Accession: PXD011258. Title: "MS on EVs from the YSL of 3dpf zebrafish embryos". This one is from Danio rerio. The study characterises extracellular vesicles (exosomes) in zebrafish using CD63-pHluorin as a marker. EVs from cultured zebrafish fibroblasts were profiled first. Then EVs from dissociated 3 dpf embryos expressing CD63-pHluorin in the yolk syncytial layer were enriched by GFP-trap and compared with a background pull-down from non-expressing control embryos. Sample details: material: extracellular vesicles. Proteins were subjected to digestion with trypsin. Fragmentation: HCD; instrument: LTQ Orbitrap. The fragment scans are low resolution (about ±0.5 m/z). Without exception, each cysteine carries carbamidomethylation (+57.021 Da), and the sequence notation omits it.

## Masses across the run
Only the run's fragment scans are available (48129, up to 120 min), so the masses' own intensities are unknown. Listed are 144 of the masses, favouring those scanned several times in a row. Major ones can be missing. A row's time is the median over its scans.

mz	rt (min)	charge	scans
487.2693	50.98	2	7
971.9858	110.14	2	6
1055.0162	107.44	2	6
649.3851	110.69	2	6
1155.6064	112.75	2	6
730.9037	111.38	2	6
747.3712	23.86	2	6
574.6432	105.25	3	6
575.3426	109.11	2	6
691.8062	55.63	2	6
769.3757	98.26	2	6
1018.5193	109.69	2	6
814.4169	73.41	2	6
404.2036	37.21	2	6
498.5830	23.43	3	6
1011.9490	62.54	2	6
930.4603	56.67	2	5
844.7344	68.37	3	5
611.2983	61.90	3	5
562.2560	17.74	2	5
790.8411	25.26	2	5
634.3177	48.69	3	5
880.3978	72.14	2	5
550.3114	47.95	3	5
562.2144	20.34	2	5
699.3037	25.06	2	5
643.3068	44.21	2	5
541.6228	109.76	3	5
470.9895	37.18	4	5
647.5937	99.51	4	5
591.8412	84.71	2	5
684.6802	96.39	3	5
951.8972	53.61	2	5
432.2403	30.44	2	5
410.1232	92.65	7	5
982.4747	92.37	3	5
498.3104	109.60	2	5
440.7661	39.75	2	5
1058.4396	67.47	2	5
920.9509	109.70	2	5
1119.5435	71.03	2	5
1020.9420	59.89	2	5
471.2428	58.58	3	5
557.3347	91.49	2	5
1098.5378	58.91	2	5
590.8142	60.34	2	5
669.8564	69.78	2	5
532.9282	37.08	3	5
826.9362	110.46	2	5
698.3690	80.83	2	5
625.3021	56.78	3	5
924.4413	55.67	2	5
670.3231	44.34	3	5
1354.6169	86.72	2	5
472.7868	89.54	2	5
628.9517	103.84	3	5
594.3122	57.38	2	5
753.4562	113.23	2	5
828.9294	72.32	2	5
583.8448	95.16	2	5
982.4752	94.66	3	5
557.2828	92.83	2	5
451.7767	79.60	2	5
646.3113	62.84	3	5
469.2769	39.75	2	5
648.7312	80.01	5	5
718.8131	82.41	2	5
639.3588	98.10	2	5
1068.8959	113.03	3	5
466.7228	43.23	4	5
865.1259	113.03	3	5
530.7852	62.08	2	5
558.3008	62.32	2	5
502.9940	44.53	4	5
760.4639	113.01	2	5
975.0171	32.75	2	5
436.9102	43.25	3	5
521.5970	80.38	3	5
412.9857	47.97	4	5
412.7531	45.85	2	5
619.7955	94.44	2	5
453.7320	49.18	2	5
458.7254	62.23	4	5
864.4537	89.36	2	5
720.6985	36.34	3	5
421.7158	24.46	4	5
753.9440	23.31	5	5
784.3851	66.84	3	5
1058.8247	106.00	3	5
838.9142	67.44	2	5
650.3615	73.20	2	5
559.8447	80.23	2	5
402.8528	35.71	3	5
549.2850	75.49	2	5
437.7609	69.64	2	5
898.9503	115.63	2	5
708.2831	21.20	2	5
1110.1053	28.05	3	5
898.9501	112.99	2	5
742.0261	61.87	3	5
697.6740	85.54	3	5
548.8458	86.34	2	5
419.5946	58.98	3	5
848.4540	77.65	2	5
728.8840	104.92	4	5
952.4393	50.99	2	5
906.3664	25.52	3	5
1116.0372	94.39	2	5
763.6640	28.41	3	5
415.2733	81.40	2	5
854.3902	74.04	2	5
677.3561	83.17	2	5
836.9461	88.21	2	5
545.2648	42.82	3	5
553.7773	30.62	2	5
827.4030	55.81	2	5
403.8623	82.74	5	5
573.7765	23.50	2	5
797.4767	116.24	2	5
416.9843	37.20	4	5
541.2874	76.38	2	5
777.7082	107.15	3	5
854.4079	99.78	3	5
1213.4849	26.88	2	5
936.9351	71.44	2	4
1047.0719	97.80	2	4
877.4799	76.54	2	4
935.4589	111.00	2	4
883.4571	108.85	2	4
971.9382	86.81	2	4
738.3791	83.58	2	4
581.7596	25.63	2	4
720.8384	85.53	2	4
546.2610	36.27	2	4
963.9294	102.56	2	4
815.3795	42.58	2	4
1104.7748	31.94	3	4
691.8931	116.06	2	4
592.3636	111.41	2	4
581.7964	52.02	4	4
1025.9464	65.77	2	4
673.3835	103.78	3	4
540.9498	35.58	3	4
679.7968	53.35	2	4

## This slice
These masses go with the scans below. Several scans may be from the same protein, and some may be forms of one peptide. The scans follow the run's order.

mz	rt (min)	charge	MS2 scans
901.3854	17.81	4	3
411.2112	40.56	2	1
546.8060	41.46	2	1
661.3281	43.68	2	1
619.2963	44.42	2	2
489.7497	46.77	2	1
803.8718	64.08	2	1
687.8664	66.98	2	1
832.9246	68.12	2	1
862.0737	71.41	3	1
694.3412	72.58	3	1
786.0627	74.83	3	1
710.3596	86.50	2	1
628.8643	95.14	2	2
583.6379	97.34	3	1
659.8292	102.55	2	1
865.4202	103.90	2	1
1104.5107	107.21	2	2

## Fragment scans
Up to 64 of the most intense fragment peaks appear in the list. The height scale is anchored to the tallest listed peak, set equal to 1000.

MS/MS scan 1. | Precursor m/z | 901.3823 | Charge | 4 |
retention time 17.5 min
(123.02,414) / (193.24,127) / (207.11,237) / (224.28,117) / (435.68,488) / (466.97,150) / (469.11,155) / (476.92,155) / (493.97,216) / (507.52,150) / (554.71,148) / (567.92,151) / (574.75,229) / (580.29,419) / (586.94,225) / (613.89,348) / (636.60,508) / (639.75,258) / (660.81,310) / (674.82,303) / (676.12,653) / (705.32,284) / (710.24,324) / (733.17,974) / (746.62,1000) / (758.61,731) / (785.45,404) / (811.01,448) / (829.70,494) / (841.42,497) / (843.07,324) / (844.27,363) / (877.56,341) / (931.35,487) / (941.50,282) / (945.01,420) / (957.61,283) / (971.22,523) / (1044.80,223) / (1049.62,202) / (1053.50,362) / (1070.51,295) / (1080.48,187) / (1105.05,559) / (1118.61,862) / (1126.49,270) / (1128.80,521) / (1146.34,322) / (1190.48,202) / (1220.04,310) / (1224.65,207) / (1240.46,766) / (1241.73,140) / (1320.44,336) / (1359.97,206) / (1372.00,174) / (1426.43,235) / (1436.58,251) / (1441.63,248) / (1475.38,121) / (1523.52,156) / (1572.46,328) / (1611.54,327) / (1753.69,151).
Proposed peptides: no reliable match

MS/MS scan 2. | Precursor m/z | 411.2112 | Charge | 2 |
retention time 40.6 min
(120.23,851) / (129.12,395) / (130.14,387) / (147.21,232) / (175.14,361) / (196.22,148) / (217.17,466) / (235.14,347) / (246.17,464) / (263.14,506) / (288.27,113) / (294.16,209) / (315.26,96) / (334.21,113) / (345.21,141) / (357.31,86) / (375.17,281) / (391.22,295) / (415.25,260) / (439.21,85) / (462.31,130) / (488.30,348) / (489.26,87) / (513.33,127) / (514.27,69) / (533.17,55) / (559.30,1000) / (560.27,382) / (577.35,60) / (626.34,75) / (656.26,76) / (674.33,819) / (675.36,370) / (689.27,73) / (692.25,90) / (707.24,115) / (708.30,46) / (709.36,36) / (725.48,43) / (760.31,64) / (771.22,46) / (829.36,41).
Proposed peptides: {"FDALEAR": "almost certain"}
Protein: Collectin-12 (colec12, A5PMY6)
Explained peaks:
y1 175.14
a2 235.14
y2 246.17
b2 263.14
b3 334.21
y3 375.17
y4 488.30
y4 isotope 489.26
y5 559.30
y5 isotope 560.27
y6-18 656.26
y6 674.33
y6 isotope 675.36

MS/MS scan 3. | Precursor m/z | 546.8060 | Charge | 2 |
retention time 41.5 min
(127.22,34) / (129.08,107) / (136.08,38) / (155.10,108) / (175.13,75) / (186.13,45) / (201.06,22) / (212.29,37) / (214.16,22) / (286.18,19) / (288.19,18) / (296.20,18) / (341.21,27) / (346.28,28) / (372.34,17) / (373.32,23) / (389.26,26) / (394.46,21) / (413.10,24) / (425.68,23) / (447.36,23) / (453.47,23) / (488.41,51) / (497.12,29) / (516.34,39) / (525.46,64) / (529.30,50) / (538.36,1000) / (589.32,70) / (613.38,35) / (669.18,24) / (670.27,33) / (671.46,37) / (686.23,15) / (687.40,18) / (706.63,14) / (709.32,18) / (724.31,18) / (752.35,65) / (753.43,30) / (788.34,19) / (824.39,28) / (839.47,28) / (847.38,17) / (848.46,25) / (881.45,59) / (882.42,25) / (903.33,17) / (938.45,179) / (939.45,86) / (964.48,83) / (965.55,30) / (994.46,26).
Proposed peptides: {"KFLDEATIR": "more likely than not"}
Protein: CSC1-like protein 2 isoform X1 (tmem63ba, A0AC58H343), if the peptide is right
Explained peaks:
y1 175.13
y2 288.19
y5 589.32
y8 964.48
y8 isotope 965.55

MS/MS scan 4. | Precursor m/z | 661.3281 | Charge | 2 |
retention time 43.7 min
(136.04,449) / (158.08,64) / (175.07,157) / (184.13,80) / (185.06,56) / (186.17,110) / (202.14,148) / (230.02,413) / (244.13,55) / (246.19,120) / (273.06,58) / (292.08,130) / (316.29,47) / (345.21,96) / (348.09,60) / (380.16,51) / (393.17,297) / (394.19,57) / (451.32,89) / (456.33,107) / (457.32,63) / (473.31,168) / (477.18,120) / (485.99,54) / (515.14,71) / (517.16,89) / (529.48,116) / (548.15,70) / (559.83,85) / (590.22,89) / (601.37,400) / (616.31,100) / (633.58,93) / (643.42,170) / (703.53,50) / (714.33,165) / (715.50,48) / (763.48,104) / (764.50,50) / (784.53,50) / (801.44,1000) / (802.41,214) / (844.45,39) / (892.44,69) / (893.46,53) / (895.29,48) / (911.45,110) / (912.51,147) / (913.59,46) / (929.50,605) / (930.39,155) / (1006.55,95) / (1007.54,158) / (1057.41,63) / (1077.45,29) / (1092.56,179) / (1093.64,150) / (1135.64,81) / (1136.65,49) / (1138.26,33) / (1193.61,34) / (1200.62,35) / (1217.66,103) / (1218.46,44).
Proposed peptides: {"NDYQSLQQVAR": "almost certain"}
Protein: Collectin-12 (colec12, A5PMY6)
Explained peaks:
immonium Y 136.04
y1-17 158.08
y1 175.07
a2 202.14
b2 230.02
y2 246.19
y3 345.21
b3 393.17
b3 isotope 394.19
y4-17 or y8-18^2 456.33
y4 473.31
b5-18 590.22
y5 601.37
y6 714.33
y6 isotope 715.50
y7-17 784.53
y7 801.44
y7 isotope 802.41
y8-18 911.45
y8-17 912.51
y8-17 isotope 913.59
y8 929.50
y8 isotope 930.39
y9 1092.56
y9 isotope 1093.64

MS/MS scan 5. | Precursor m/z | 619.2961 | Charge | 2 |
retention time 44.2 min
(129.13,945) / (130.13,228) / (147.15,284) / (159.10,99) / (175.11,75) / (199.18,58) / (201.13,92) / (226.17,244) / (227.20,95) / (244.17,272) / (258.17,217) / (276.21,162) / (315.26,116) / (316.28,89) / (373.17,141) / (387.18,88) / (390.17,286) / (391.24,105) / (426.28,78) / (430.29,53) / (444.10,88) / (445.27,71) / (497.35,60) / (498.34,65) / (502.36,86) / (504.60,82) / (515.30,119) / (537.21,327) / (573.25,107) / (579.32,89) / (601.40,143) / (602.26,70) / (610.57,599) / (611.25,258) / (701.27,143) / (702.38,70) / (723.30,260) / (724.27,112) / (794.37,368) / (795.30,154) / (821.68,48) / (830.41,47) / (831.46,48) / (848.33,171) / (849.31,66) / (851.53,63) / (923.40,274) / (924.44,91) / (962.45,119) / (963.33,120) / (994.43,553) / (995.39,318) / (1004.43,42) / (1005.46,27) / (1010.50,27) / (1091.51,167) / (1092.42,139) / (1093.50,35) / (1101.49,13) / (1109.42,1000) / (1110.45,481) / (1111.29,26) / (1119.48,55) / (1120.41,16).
Proposed peptides: {"KDAEAWFNEK": "almost certain"}
Protein: Keratin, type I cytoskeletal 10 (KRT10, P13645, Homo sapiens) (or a close relative), a common contaminant
Explained peaks:
y1-18 129.13
y1 147.15
immonium W 159.10
b2-18 226.17
b2 244.17
b5^2 or y2-18 258.17
y2 276.21
b3 315.26
y3-17 373.17
y3 390.17
y3 isotope 391.24
b4-18 426.28
b4 444.10
b5-18 497.35
b5 515.30
y4 537.21
parent-18^2 610.57
b6 701.27
b6 isotope 702.38
y5 723.30
y5 isotope 724.27
y6 794.37
y6 isotope 795.30
b7-18 830.41
b7-17 831.46
b7 848.33
b7 isotope 849.31
y7 923.40
y7 isotope 924.44
b8 962.45
y8 994.43
y8 isotope 995.39
b9 1091.51
y9 1109.42
y9 isotope 1110.45

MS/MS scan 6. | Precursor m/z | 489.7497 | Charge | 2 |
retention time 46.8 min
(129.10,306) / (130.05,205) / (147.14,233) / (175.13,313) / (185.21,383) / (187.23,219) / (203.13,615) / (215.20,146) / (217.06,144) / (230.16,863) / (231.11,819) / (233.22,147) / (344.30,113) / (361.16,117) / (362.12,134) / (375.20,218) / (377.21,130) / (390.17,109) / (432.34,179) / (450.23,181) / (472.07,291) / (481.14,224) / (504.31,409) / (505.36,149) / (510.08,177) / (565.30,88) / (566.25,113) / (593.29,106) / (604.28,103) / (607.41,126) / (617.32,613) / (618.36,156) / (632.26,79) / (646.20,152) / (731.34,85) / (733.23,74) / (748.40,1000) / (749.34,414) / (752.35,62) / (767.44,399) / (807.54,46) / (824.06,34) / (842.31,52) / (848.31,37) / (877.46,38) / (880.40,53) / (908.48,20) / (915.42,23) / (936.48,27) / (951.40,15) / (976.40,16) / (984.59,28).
Proposed peptides: {"TEMIESIR": "almost certain"}
Protein: Pumilio homolog 3 (pum3, X1WGX5)
Explained peaks:
y1 175.13
a2 203.13
b3 362.12
y3 375.20
y4 504.31
y4 isotope 505.36
b5 604.28
y5 617.32
y5 isotope 618.36
y6-17 731.34
y6 748.40
y6 isotope 749.34
y7 877.46

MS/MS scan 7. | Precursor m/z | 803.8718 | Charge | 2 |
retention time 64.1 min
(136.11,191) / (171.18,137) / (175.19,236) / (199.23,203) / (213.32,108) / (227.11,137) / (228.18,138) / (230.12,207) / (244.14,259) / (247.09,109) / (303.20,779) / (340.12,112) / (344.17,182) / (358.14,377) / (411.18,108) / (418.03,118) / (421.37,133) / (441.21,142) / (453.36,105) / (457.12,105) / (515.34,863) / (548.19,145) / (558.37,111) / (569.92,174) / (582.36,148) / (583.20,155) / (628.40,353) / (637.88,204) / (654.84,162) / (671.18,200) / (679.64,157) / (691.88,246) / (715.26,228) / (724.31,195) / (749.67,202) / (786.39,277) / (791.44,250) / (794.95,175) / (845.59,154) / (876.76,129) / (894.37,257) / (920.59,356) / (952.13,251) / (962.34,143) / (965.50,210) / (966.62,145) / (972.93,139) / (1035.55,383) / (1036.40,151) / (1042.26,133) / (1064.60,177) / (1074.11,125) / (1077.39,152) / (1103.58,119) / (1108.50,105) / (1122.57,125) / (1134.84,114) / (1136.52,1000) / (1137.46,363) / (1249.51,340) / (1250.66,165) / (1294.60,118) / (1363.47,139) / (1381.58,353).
Proposed peptides: {"DNQLTDEYLPDQR": "almost certain"}
Protein: Nidogen-2 isoform X1 (nid2a, A0A8M2BH70)
Explained peaks:
immonium Y 136.11
y1 175.19
b2 230.12
y2 303.20
b3-18 340.12
b3 358.14
y4 515.34
y5 628.40
y6 791.44
parent-18^2 794.95
y7 920.59
b8-17 962.34
y8 1035.55
y8 isotope 1036.40
y9 1136.52
y9 isotope 1137.46
y10 1249.51
y10 isotope 1250.66

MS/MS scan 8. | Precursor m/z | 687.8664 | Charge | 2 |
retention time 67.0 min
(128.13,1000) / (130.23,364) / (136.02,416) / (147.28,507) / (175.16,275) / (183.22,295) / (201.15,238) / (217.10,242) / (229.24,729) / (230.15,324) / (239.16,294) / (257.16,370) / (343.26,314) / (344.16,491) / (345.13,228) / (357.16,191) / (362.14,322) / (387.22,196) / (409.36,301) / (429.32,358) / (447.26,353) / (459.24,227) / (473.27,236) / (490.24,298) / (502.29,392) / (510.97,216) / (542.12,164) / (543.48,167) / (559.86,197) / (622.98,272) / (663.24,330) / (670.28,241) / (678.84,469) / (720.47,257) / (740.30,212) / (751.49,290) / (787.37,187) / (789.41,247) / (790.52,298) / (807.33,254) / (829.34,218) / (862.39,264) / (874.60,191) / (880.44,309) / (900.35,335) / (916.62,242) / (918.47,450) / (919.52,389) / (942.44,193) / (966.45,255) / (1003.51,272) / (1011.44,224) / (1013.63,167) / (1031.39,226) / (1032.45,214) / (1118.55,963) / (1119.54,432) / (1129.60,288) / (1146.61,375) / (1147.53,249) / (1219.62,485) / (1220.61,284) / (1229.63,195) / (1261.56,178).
Proposed peptides: {"[+42.0106]-ITDSSGHILYVK": "highly likely"}
Protein: Tmed10 protein (tmed10, Q6NWI7)
Explained peaks:
a1 128.13
immonium Y 136.02
y1 147.28
a2 229.24
b2-18 239.16
b2 257.16
a3 344.16
y6^2 387.22
y3 409.36
b4 459.24
y9^2 502.29
y10^2 559.86
parent-18^2 678.84
b7 740.30
y8 916.62
b9 966.45
y9 1003.51
y10 1118.55
y10 isotope 1119.54
b10 1129.60
y11 1219.62
y11 isotope 1220.61

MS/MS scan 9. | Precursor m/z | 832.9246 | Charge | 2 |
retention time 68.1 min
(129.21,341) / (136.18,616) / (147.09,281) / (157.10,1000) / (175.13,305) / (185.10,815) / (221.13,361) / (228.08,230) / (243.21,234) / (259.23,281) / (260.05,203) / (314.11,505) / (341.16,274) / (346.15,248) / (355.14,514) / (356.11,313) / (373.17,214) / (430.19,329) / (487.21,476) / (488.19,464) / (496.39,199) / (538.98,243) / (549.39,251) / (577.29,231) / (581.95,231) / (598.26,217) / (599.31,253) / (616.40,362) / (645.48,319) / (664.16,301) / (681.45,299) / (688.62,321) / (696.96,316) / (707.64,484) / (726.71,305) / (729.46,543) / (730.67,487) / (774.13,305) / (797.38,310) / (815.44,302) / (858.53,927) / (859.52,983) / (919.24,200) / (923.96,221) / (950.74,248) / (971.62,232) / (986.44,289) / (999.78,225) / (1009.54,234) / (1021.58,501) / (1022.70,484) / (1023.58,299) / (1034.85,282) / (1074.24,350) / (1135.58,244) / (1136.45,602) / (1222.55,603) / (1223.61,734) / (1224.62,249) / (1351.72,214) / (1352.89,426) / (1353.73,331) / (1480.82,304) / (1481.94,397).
Proposed peptides: {"ALEESNYELEGK[+42.0106]IK": "highly likely"}
Protein: Keratin, type I cytoskeletal 10 (KRT10, P13645, Homo sapiens) (or a close relative), a common contaminant
Explained peaks:
y1-18 129.21
immonium Y 136.18
y1 147.09
a2 157.10
b2 185.10
y2-17 243.21
b3 314.11
y3 430.19
y4 487.21
y5-18 598.26
y5-17 599.31
y5 616.40
y6 729.46
y13^2 797.38
y7 858.53
b8-17 919.24
y8 1021.58
y9 1135.58
y10 1222.55
y11 1351.72
y12 1480.82

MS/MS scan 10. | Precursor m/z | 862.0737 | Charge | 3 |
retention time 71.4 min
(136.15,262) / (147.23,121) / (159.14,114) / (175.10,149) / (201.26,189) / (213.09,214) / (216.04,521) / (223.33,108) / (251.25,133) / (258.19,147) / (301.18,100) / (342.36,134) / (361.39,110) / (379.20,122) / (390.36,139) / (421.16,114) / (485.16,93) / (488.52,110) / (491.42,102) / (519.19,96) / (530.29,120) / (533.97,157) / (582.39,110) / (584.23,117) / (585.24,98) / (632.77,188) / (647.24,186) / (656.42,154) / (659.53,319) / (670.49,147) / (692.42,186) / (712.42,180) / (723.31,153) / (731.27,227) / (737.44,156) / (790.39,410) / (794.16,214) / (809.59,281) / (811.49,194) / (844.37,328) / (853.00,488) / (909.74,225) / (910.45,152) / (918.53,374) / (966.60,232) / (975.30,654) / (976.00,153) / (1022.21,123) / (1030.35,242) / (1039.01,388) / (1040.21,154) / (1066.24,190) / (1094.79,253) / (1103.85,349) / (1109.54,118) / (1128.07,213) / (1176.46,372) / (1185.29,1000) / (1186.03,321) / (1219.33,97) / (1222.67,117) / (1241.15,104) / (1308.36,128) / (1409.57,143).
Relative to scan 5, this peptide measures about 1346.62 Da heavier. Shared peaks include that scan's y1, y3, y5, y6 and y9.
Proposed peptides: {"SQYEQLAEQNRKDAEAWFNEK": "almost certain"}
Protein: Keratin, type I cytoskeletal 10 (KRT10, P13645, Homo sapiens) (or a close relative), a common contaminant
Explained peaks:
immonium Y 136.15
y1 147.23
immonium W 159.14
b2 216.04
y2-18 258.19
b3 379.20
y3 390.36
y4-18 519.19
y5 723.31
b6-18 731.27
y19^3 790.39
y6 794.16
y13-18^2 809.59
y15^2 918.53
y16^2 975.30
y17^2 1039.01
y18^2 1103.85
y9 1109.54
y19^2 1185.29

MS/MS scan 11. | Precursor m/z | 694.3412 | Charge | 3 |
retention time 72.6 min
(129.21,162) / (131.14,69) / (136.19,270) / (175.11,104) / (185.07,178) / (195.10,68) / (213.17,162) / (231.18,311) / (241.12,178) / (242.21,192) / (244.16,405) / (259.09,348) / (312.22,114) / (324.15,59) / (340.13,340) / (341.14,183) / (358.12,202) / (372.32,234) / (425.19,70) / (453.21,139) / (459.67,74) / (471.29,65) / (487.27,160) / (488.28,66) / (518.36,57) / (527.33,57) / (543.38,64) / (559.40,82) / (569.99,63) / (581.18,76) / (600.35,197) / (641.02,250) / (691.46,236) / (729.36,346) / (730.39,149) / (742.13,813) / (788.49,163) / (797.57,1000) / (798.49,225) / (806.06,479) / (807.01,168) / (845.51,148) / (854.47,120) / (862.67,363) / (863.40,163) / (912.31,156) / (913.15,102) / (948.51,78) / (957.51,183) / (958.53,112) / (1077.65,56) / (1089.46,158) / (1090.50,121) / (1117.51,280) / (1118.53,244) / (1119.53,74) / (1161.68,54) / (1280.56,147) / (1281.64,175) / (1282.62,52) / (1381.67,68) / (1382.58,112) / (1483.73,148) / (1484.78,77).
Proposed peptides: {"EEVLQTTYCDIELDKPK": "almost certain"}
Protein: Transmembrane 9 superfamily member (tm9sf3, Q7ZV33)
Explained peaks:
immonium Y 136.19
a2 231.18
b2-18 241.12
y2 244.16
b2 259.09
b3-18 340.13
b3 358.12
y3 372.32
b4-18 453.21
b4 471.29
y4 487.27
y4 isotope 488.28
y9^2 559.40
b5-18 581.18
y5 600.35
y10^2 641.02
y11^2 691.46
y6 729.36
y6 isotope 730.39
y12^2 742.13
b13^2 or y13-17^2 797.57
y13^2 806.06
y14^2 862.67
y15^2 912.31
y8 957.51
y8 isotope 958.53
y9 1117.51
y9 isotope 1118.53
y10 1280.56
y11 1381.67

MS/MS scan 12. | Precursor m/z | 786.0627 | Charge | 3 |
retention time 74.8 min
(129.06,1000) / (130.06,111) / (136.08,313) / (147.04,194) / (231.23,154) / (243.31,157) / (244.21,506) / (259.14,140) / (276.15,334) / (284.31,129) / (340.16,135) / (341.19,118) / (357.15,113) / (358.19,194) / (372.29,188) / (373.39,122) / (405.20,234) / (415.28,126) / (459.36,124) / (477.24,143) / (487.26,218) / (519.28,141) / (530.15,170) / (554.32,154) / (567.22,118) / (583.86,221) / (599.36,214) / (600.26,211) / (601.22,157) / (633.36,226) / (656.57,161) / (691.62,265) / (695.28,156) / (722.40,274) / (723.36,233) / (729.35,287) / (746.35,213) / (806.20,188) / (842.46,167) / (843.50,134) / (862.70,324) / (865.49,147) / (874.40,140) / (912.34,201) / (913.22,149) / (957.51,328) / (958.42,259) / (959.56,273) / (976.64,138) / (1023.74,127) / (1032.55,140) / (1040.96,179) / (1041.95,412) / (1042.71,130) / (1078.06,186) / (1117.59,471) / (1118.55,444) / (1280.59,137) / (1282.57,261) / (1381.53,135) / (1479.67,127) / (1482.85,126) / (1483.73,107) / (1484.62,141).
Compared with scan 11, the neutral mass is about 275.16 Da heavier. Shared peaks include scan 11's y3, y4, y6, y8, y9, y10, y14^2 and y15^2. Moved by the same mass: that scan's b3 to 633.36 (b5 here), b4 to 746.35 (b6 here).
Proposed peptides: {"FKEEVLQTTYCDIELDKPK": "almost certain"}
Protein: Transmembrane 9 superfamily member (tm9sf3, Q7ZV33)
Explained peaks:
y1-18 129.06
immonium Y 136.08
y1 147.04
y2 244.21
b2-17 259.14
b2 276.15
y3 372.29
b3 405.20
y4 487.26
b5 633.36
y11^2 or b11-18^2 691.62
y6 729.35
b6 746.35
y7 842.46
y14^2 862.70
b7 874.40
y15^2 912.34
y8 957.51
y16^2 976.64
y17^2 1040.96
y9 1117.59
y10 1280.59
y11 or b11-18 1381.53

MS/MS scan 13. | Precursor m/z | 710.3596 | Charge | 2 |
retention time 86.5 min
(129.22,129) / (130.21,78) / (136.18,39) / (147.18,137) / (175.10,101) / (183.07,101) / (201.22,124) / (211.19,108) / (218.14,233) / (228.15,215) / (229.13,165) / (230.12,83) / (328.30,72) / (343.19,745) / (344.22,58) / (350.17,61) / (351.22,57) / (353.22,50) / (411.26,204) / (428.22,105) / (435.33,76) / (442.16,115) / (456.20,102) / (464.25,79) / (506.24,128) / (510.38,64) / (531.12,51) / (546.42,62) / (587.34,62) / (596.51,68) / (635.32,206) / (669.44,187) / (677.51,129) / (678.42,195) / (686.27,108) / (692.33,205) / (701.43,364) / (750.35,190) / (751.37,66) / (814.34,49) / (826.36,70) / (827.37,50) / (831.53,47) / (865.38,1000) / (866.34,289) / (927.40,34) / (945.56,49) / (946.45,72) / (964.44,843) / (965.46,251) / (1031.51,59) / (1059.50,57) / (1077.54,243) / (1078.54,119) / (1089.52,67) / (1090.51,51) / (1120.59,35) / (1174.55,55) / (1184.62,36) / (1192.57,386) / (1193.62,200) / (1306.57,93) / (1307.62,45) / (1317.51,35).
Proposed peptides: {"LNDLVDDEAFIR": "almost certain"}
Protein: Glycogen phosphorylase, liver form isoform X2 (pygl, A0AC58H0W7)
Explained peaks:
y1 175.10
b2-17 211.19
b2 228.15
b3 343.19
a4 428.22
y3 435.33
b4 456.20
y4 506.24
y5 635.32
parent-18^2 701.43
y6 750.35
y6 isotope 751.37
y7 865.38
y7 isotope 866.34
y8-18 946.45
y8 964.44
y8 isotope 965.46
y9-18 1059.50
y9 1077.54
y9 isotope 1078.54
y10-18 1174.55
y10 1192.57
y10 isotope 1193.62
y11 1306.57
y11 isotope 1307.62

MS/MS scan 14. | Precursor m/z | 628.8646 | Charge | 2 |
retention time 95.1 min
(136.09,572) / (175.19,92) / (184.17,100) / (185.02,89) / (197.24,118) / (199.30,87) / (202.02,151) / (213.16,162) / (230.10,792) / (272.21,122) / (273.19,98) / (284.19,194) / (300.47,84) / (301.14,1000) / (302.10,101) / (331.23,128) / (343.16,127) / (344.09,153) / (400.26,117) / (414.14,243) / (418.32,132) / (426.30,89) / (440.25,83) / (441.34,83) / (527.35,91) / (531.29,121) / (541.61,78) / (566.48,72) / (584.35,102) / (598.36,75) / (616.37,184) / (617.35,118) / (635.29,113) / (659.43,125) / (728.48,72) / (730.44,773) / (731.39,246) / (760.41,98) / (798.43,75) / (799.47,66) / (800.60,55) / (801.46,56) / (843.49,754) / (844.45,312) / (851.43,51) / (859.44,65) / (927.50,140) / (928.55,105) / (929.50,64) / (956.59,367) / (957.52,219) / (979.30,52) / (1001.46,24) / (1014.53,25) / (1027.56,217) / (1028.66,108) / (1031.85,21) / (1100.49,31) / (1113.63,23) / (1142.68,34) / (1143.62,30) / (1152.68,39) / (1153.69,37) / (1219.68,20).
Proposed peptides: {"NDALIAQLSALK": "almost certain"}
Protein: UDP-glucuronosyltransferase (ugt2a4, B8JMA7)
Explained peaks:
a2 202.02
b2-17 213.16
b2 230.10
b3-17 284.19
b3 301.14
y3 331.23
y4-18 400.26
b4 414.14
y4 418.32
b5 527.35
y5 531.29
b6 598.36
y6 659.43
y7 730.44
y7 isotope 731.39
y8 843.49
y8 isotope 844.45
y9 956.59
y9 isotope 957.52
y10 1027.56
y10 isotope 1028.66
y11 1142.68
y11 isotope 1143.62

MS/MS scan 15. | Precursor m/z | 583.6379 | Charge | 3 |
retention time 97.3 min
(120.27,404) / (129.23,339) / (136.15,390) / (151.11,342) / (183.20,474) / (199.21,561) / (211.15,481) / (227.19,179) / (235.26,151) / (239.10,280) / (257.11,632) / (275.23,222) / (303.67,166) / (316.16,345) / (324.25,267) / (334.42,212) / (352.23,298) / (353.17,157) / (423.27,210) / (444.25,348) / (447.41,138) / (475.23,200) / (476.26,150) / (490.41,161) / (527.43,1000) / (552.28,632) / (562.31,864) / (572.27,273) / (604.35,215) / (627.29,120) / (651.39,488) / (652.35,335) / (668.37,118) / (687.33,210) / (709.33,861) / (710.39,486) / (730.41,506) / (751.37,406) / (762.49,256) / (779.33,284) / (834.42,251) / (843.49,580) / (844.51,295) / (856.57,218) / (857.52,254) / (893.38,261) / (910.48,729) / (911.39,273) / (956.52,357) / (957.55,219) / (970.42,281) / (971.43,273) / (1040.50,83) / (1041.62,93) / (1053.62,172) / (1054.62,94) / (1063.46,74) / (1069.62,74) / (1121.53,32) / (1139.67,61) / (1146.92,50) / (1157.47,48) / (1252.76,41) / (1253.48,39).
Proposed peptides: {"THLAEVQNFFSSLGAK": "almost certain"}
Protein: Leucyl-cystinyl aminopeptidase (lnpep, A0A2R8QBK0)
Explained peaks:
a2 211.15
b2 239.10
y3-18 257.11
y3 275.23
a3 324.25
b3 352.23
b4 423.27
b8^2 447.41
y5 475.23
b5 552.28
y6 562.31
b6 651.39
y7 709.33
y7 isotope 710.39
b7 779.33
y8 856.57
b8 893.38
y9 970.42
b9 1040.50

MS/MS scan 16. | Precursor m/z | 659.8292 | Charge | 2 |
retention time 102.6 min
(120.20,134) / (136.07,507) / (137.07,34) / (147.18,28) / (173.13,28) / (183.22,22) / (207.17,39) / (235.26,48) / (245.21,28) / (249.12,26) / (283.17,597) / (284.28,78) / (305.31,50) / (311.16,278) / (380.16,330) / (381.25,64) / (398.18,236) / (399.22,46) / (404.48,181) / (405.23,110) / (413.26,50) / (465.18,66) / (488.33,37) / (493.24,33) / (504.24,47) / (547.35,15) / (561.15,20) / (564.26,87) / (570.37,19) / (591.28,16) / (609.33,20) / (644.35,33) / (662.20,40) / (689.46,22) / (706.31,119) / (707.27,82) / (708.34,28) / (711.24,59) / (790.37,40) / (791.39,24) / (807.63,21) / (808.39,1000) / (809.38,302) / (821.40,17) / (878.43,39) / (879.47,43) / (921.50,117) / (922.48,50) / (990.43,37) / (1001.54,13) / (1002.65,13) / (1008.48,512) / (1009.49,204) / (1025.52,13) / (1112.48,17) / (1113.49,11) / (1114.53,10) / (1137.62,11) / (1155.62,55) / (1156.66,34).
Proposed peptides: {"YFSLPFCVGTK": "almost certain"}
Protein: Transmembrane 9 superfamily member (tm9sf3, Q7ZV33)
Explained peaks:
immonium F 120.20
y1 147.18
a2 283.17
y3 305.31
b2 311.16
b3-18 380.16
b3-18 isotope 381.25
b3 398.18
b3 isotope 399.22
y7^2 or y4 404.48
b4-18 493.24
y5 564.26
y6 711.24
y7-18 790.37
y7 808.39
y7 isotope 809.38
y8 921.50
y8 isotope 922.48
y9-18 990.43
y9 1008.48
y9 isotope 1009.49
y10-18 1137.62
y10 1155.62
y10 isotope 1156.66

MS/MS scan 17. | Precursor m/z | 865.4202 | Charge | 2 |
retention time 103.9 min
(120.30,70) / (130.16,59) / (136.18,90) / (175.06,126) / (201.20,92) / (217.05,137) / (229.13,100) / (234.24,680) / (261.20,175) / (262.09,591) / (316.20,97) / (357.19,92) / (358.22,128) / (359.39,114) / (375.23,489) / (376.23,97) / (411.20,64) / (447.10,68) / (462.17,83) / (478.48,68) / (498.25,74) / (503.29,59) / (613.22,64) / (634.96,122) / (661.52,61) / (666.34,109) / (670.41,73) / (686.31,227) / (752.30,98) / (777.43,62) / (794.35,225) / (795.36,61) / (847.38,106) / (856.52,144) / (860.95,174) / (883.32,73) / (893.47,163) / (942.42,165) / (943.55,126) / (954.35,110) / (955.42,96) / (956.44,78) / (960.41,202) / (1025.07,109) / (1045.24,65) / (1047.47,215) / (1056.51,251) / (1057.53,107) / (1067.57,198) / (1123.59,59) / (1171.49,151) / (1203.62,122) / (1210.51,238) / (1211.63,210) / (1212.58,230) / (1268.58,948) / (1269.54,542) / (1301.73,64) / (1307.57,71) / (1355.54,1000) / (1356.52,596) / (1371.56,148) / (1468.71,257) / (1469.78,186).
Proposed peptides: {"NFISPDYVQYWAAR": "almost certain"}
Protein: Glycerophosphodiester phosphodiesterase 1 (gde1, Q7ZUV3)
Explained peaks:
immonium Y 136.18
y1 175.06
y2-17 229.13
a2 234.24
b2 262.09
b3-18 357.19
b3-17 358.22
b3 375.23
b3 isotope 376.23
y7^2 447.10
b4 462.17
y4 503.29
y10^2 634.96
y5 666.34
y6-17 777.43
y6 794.35
y6 isotope 795.36
parent-18^2 856.52
y7 893.47
b9-17 1047.47
y8 1056.51
y8 isotope 1057.53
y9 1171.49
b10-17 1210.51
b10-17 isotope 1211.63
y10 1268.58
y10 isotope 1269.54
y11 1355.54
y11 isotope 1356.52
y12 1468.71
y12 isotope 1469.78

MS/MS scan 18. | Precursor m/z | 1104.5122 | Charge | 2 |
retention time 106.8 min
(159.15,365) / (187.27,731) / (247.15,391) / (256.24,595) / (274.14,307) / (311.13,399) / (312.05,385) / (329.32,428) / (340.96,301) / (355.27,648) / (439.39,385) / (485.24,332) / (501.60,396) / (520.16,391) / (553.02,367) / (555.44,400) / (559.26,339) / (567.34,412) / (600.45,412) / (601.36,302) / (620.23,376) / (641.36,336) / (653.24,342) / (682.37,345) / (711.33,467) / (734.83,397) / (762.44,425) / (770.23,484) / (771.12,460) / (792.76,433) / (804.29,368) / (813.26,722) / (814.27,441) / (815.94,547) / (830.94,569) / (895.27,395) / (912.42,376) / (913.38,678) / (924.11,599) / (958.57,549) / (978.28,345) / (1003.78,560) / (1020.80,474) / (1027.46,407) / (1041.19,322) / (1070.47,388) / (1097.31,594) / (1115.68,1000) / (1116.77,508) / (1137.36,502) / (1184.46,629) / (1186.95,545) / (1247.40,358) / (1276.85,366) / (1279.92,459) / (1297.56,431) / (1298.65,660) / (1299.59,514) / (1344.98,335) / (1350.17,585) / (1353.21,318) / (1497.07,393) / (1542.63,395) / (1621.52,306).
Proposed peptides: {"SVSVFFDENGTLVMDQYEK": "almost certain"}
Protein: Signal peptidase complex subunit 2 (spcs2, Q5BJI9)
Explained peaks:
a2 159.15
b2 187.27
b3 274.14
b4-18 355.27
y3 439.39
b5 520.16
y4 567.34
y5 682.37
y6 813.26
y6 isotope 814.27
y7 912.42
y11 1297.56

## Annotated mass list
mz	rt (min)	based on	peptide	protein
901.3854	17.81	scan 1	unknown	-
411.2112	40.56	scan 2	FDALEAR	colec12
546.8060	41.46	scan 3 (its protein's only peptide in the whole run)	KFLDEATIR (uncertain)	tmem63ba, if the peptide is right (rests on one peptide)
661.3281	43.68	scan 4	NDYQSLQQVAR	colec12
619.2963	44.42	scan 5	KDAEAWFNEK	KRT10 of Homo sapiens (or a close relative), a contaminant
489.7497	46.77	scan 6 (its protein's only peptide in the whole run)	TEMIESIR	pum3 (rests on one peptide)
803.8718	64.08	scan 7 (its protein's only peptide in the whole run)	DNQLTDEYLPDQR	nid2a (rests on one peptide)
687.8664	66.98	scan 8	[+42.0106]-ITDSSGHILYVK	tmed10
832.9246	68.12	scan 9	ALEESNYELEGK[+42.0106]IK	KRT10 of Homo sapiens (or a close relative), a contaminant
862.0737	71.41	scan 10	SQYEQLAEQNRKDAEAWFNEK	KRT10 of Homo sapiens (or a close relative), a contaminant
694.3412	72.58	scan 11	EEVLQTTYCDIELDKPK	tm9sf3
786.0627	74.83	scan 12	FKEEVLQTTYCDIELDKPK	tm9sf3
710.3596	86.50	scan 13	LNDLVDDEAFIR	pygl
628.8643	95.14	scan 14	NDALIAQLSALK	ugt2a4
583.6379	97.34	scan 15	THLAEVQNFFSSLGAK	lnpep
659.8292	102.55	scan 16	YFSLPFCVGTK	tm9sf3
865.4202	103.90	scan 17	NFISPDYVQYWAAR	gde1
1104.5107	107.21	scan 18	SVSVFFDENGTLVMDQYEK	spcs2

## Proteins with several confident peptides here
- Scans 2 and 4: 2 peptides of Collectin-12 (colec12, A5PMY6). These scans cover residues 235-245 and 325-331 of its 720 residues.
- Scans 5, 9 and 10: 3 peptides of Keratin, type I cytoskeletal 10 (KRT10, P13645, Homo sapiens), a common contaminant. These scans cover residues 166-179 and 323-343 of its 584 residues.
- Scans 11, 12 and 16: 3 peptides of Transmembrane 9 superfamily member (tm9sf3, Q7ZV33). These scans cover residues 57-67 and 95-113 of its 586 residues.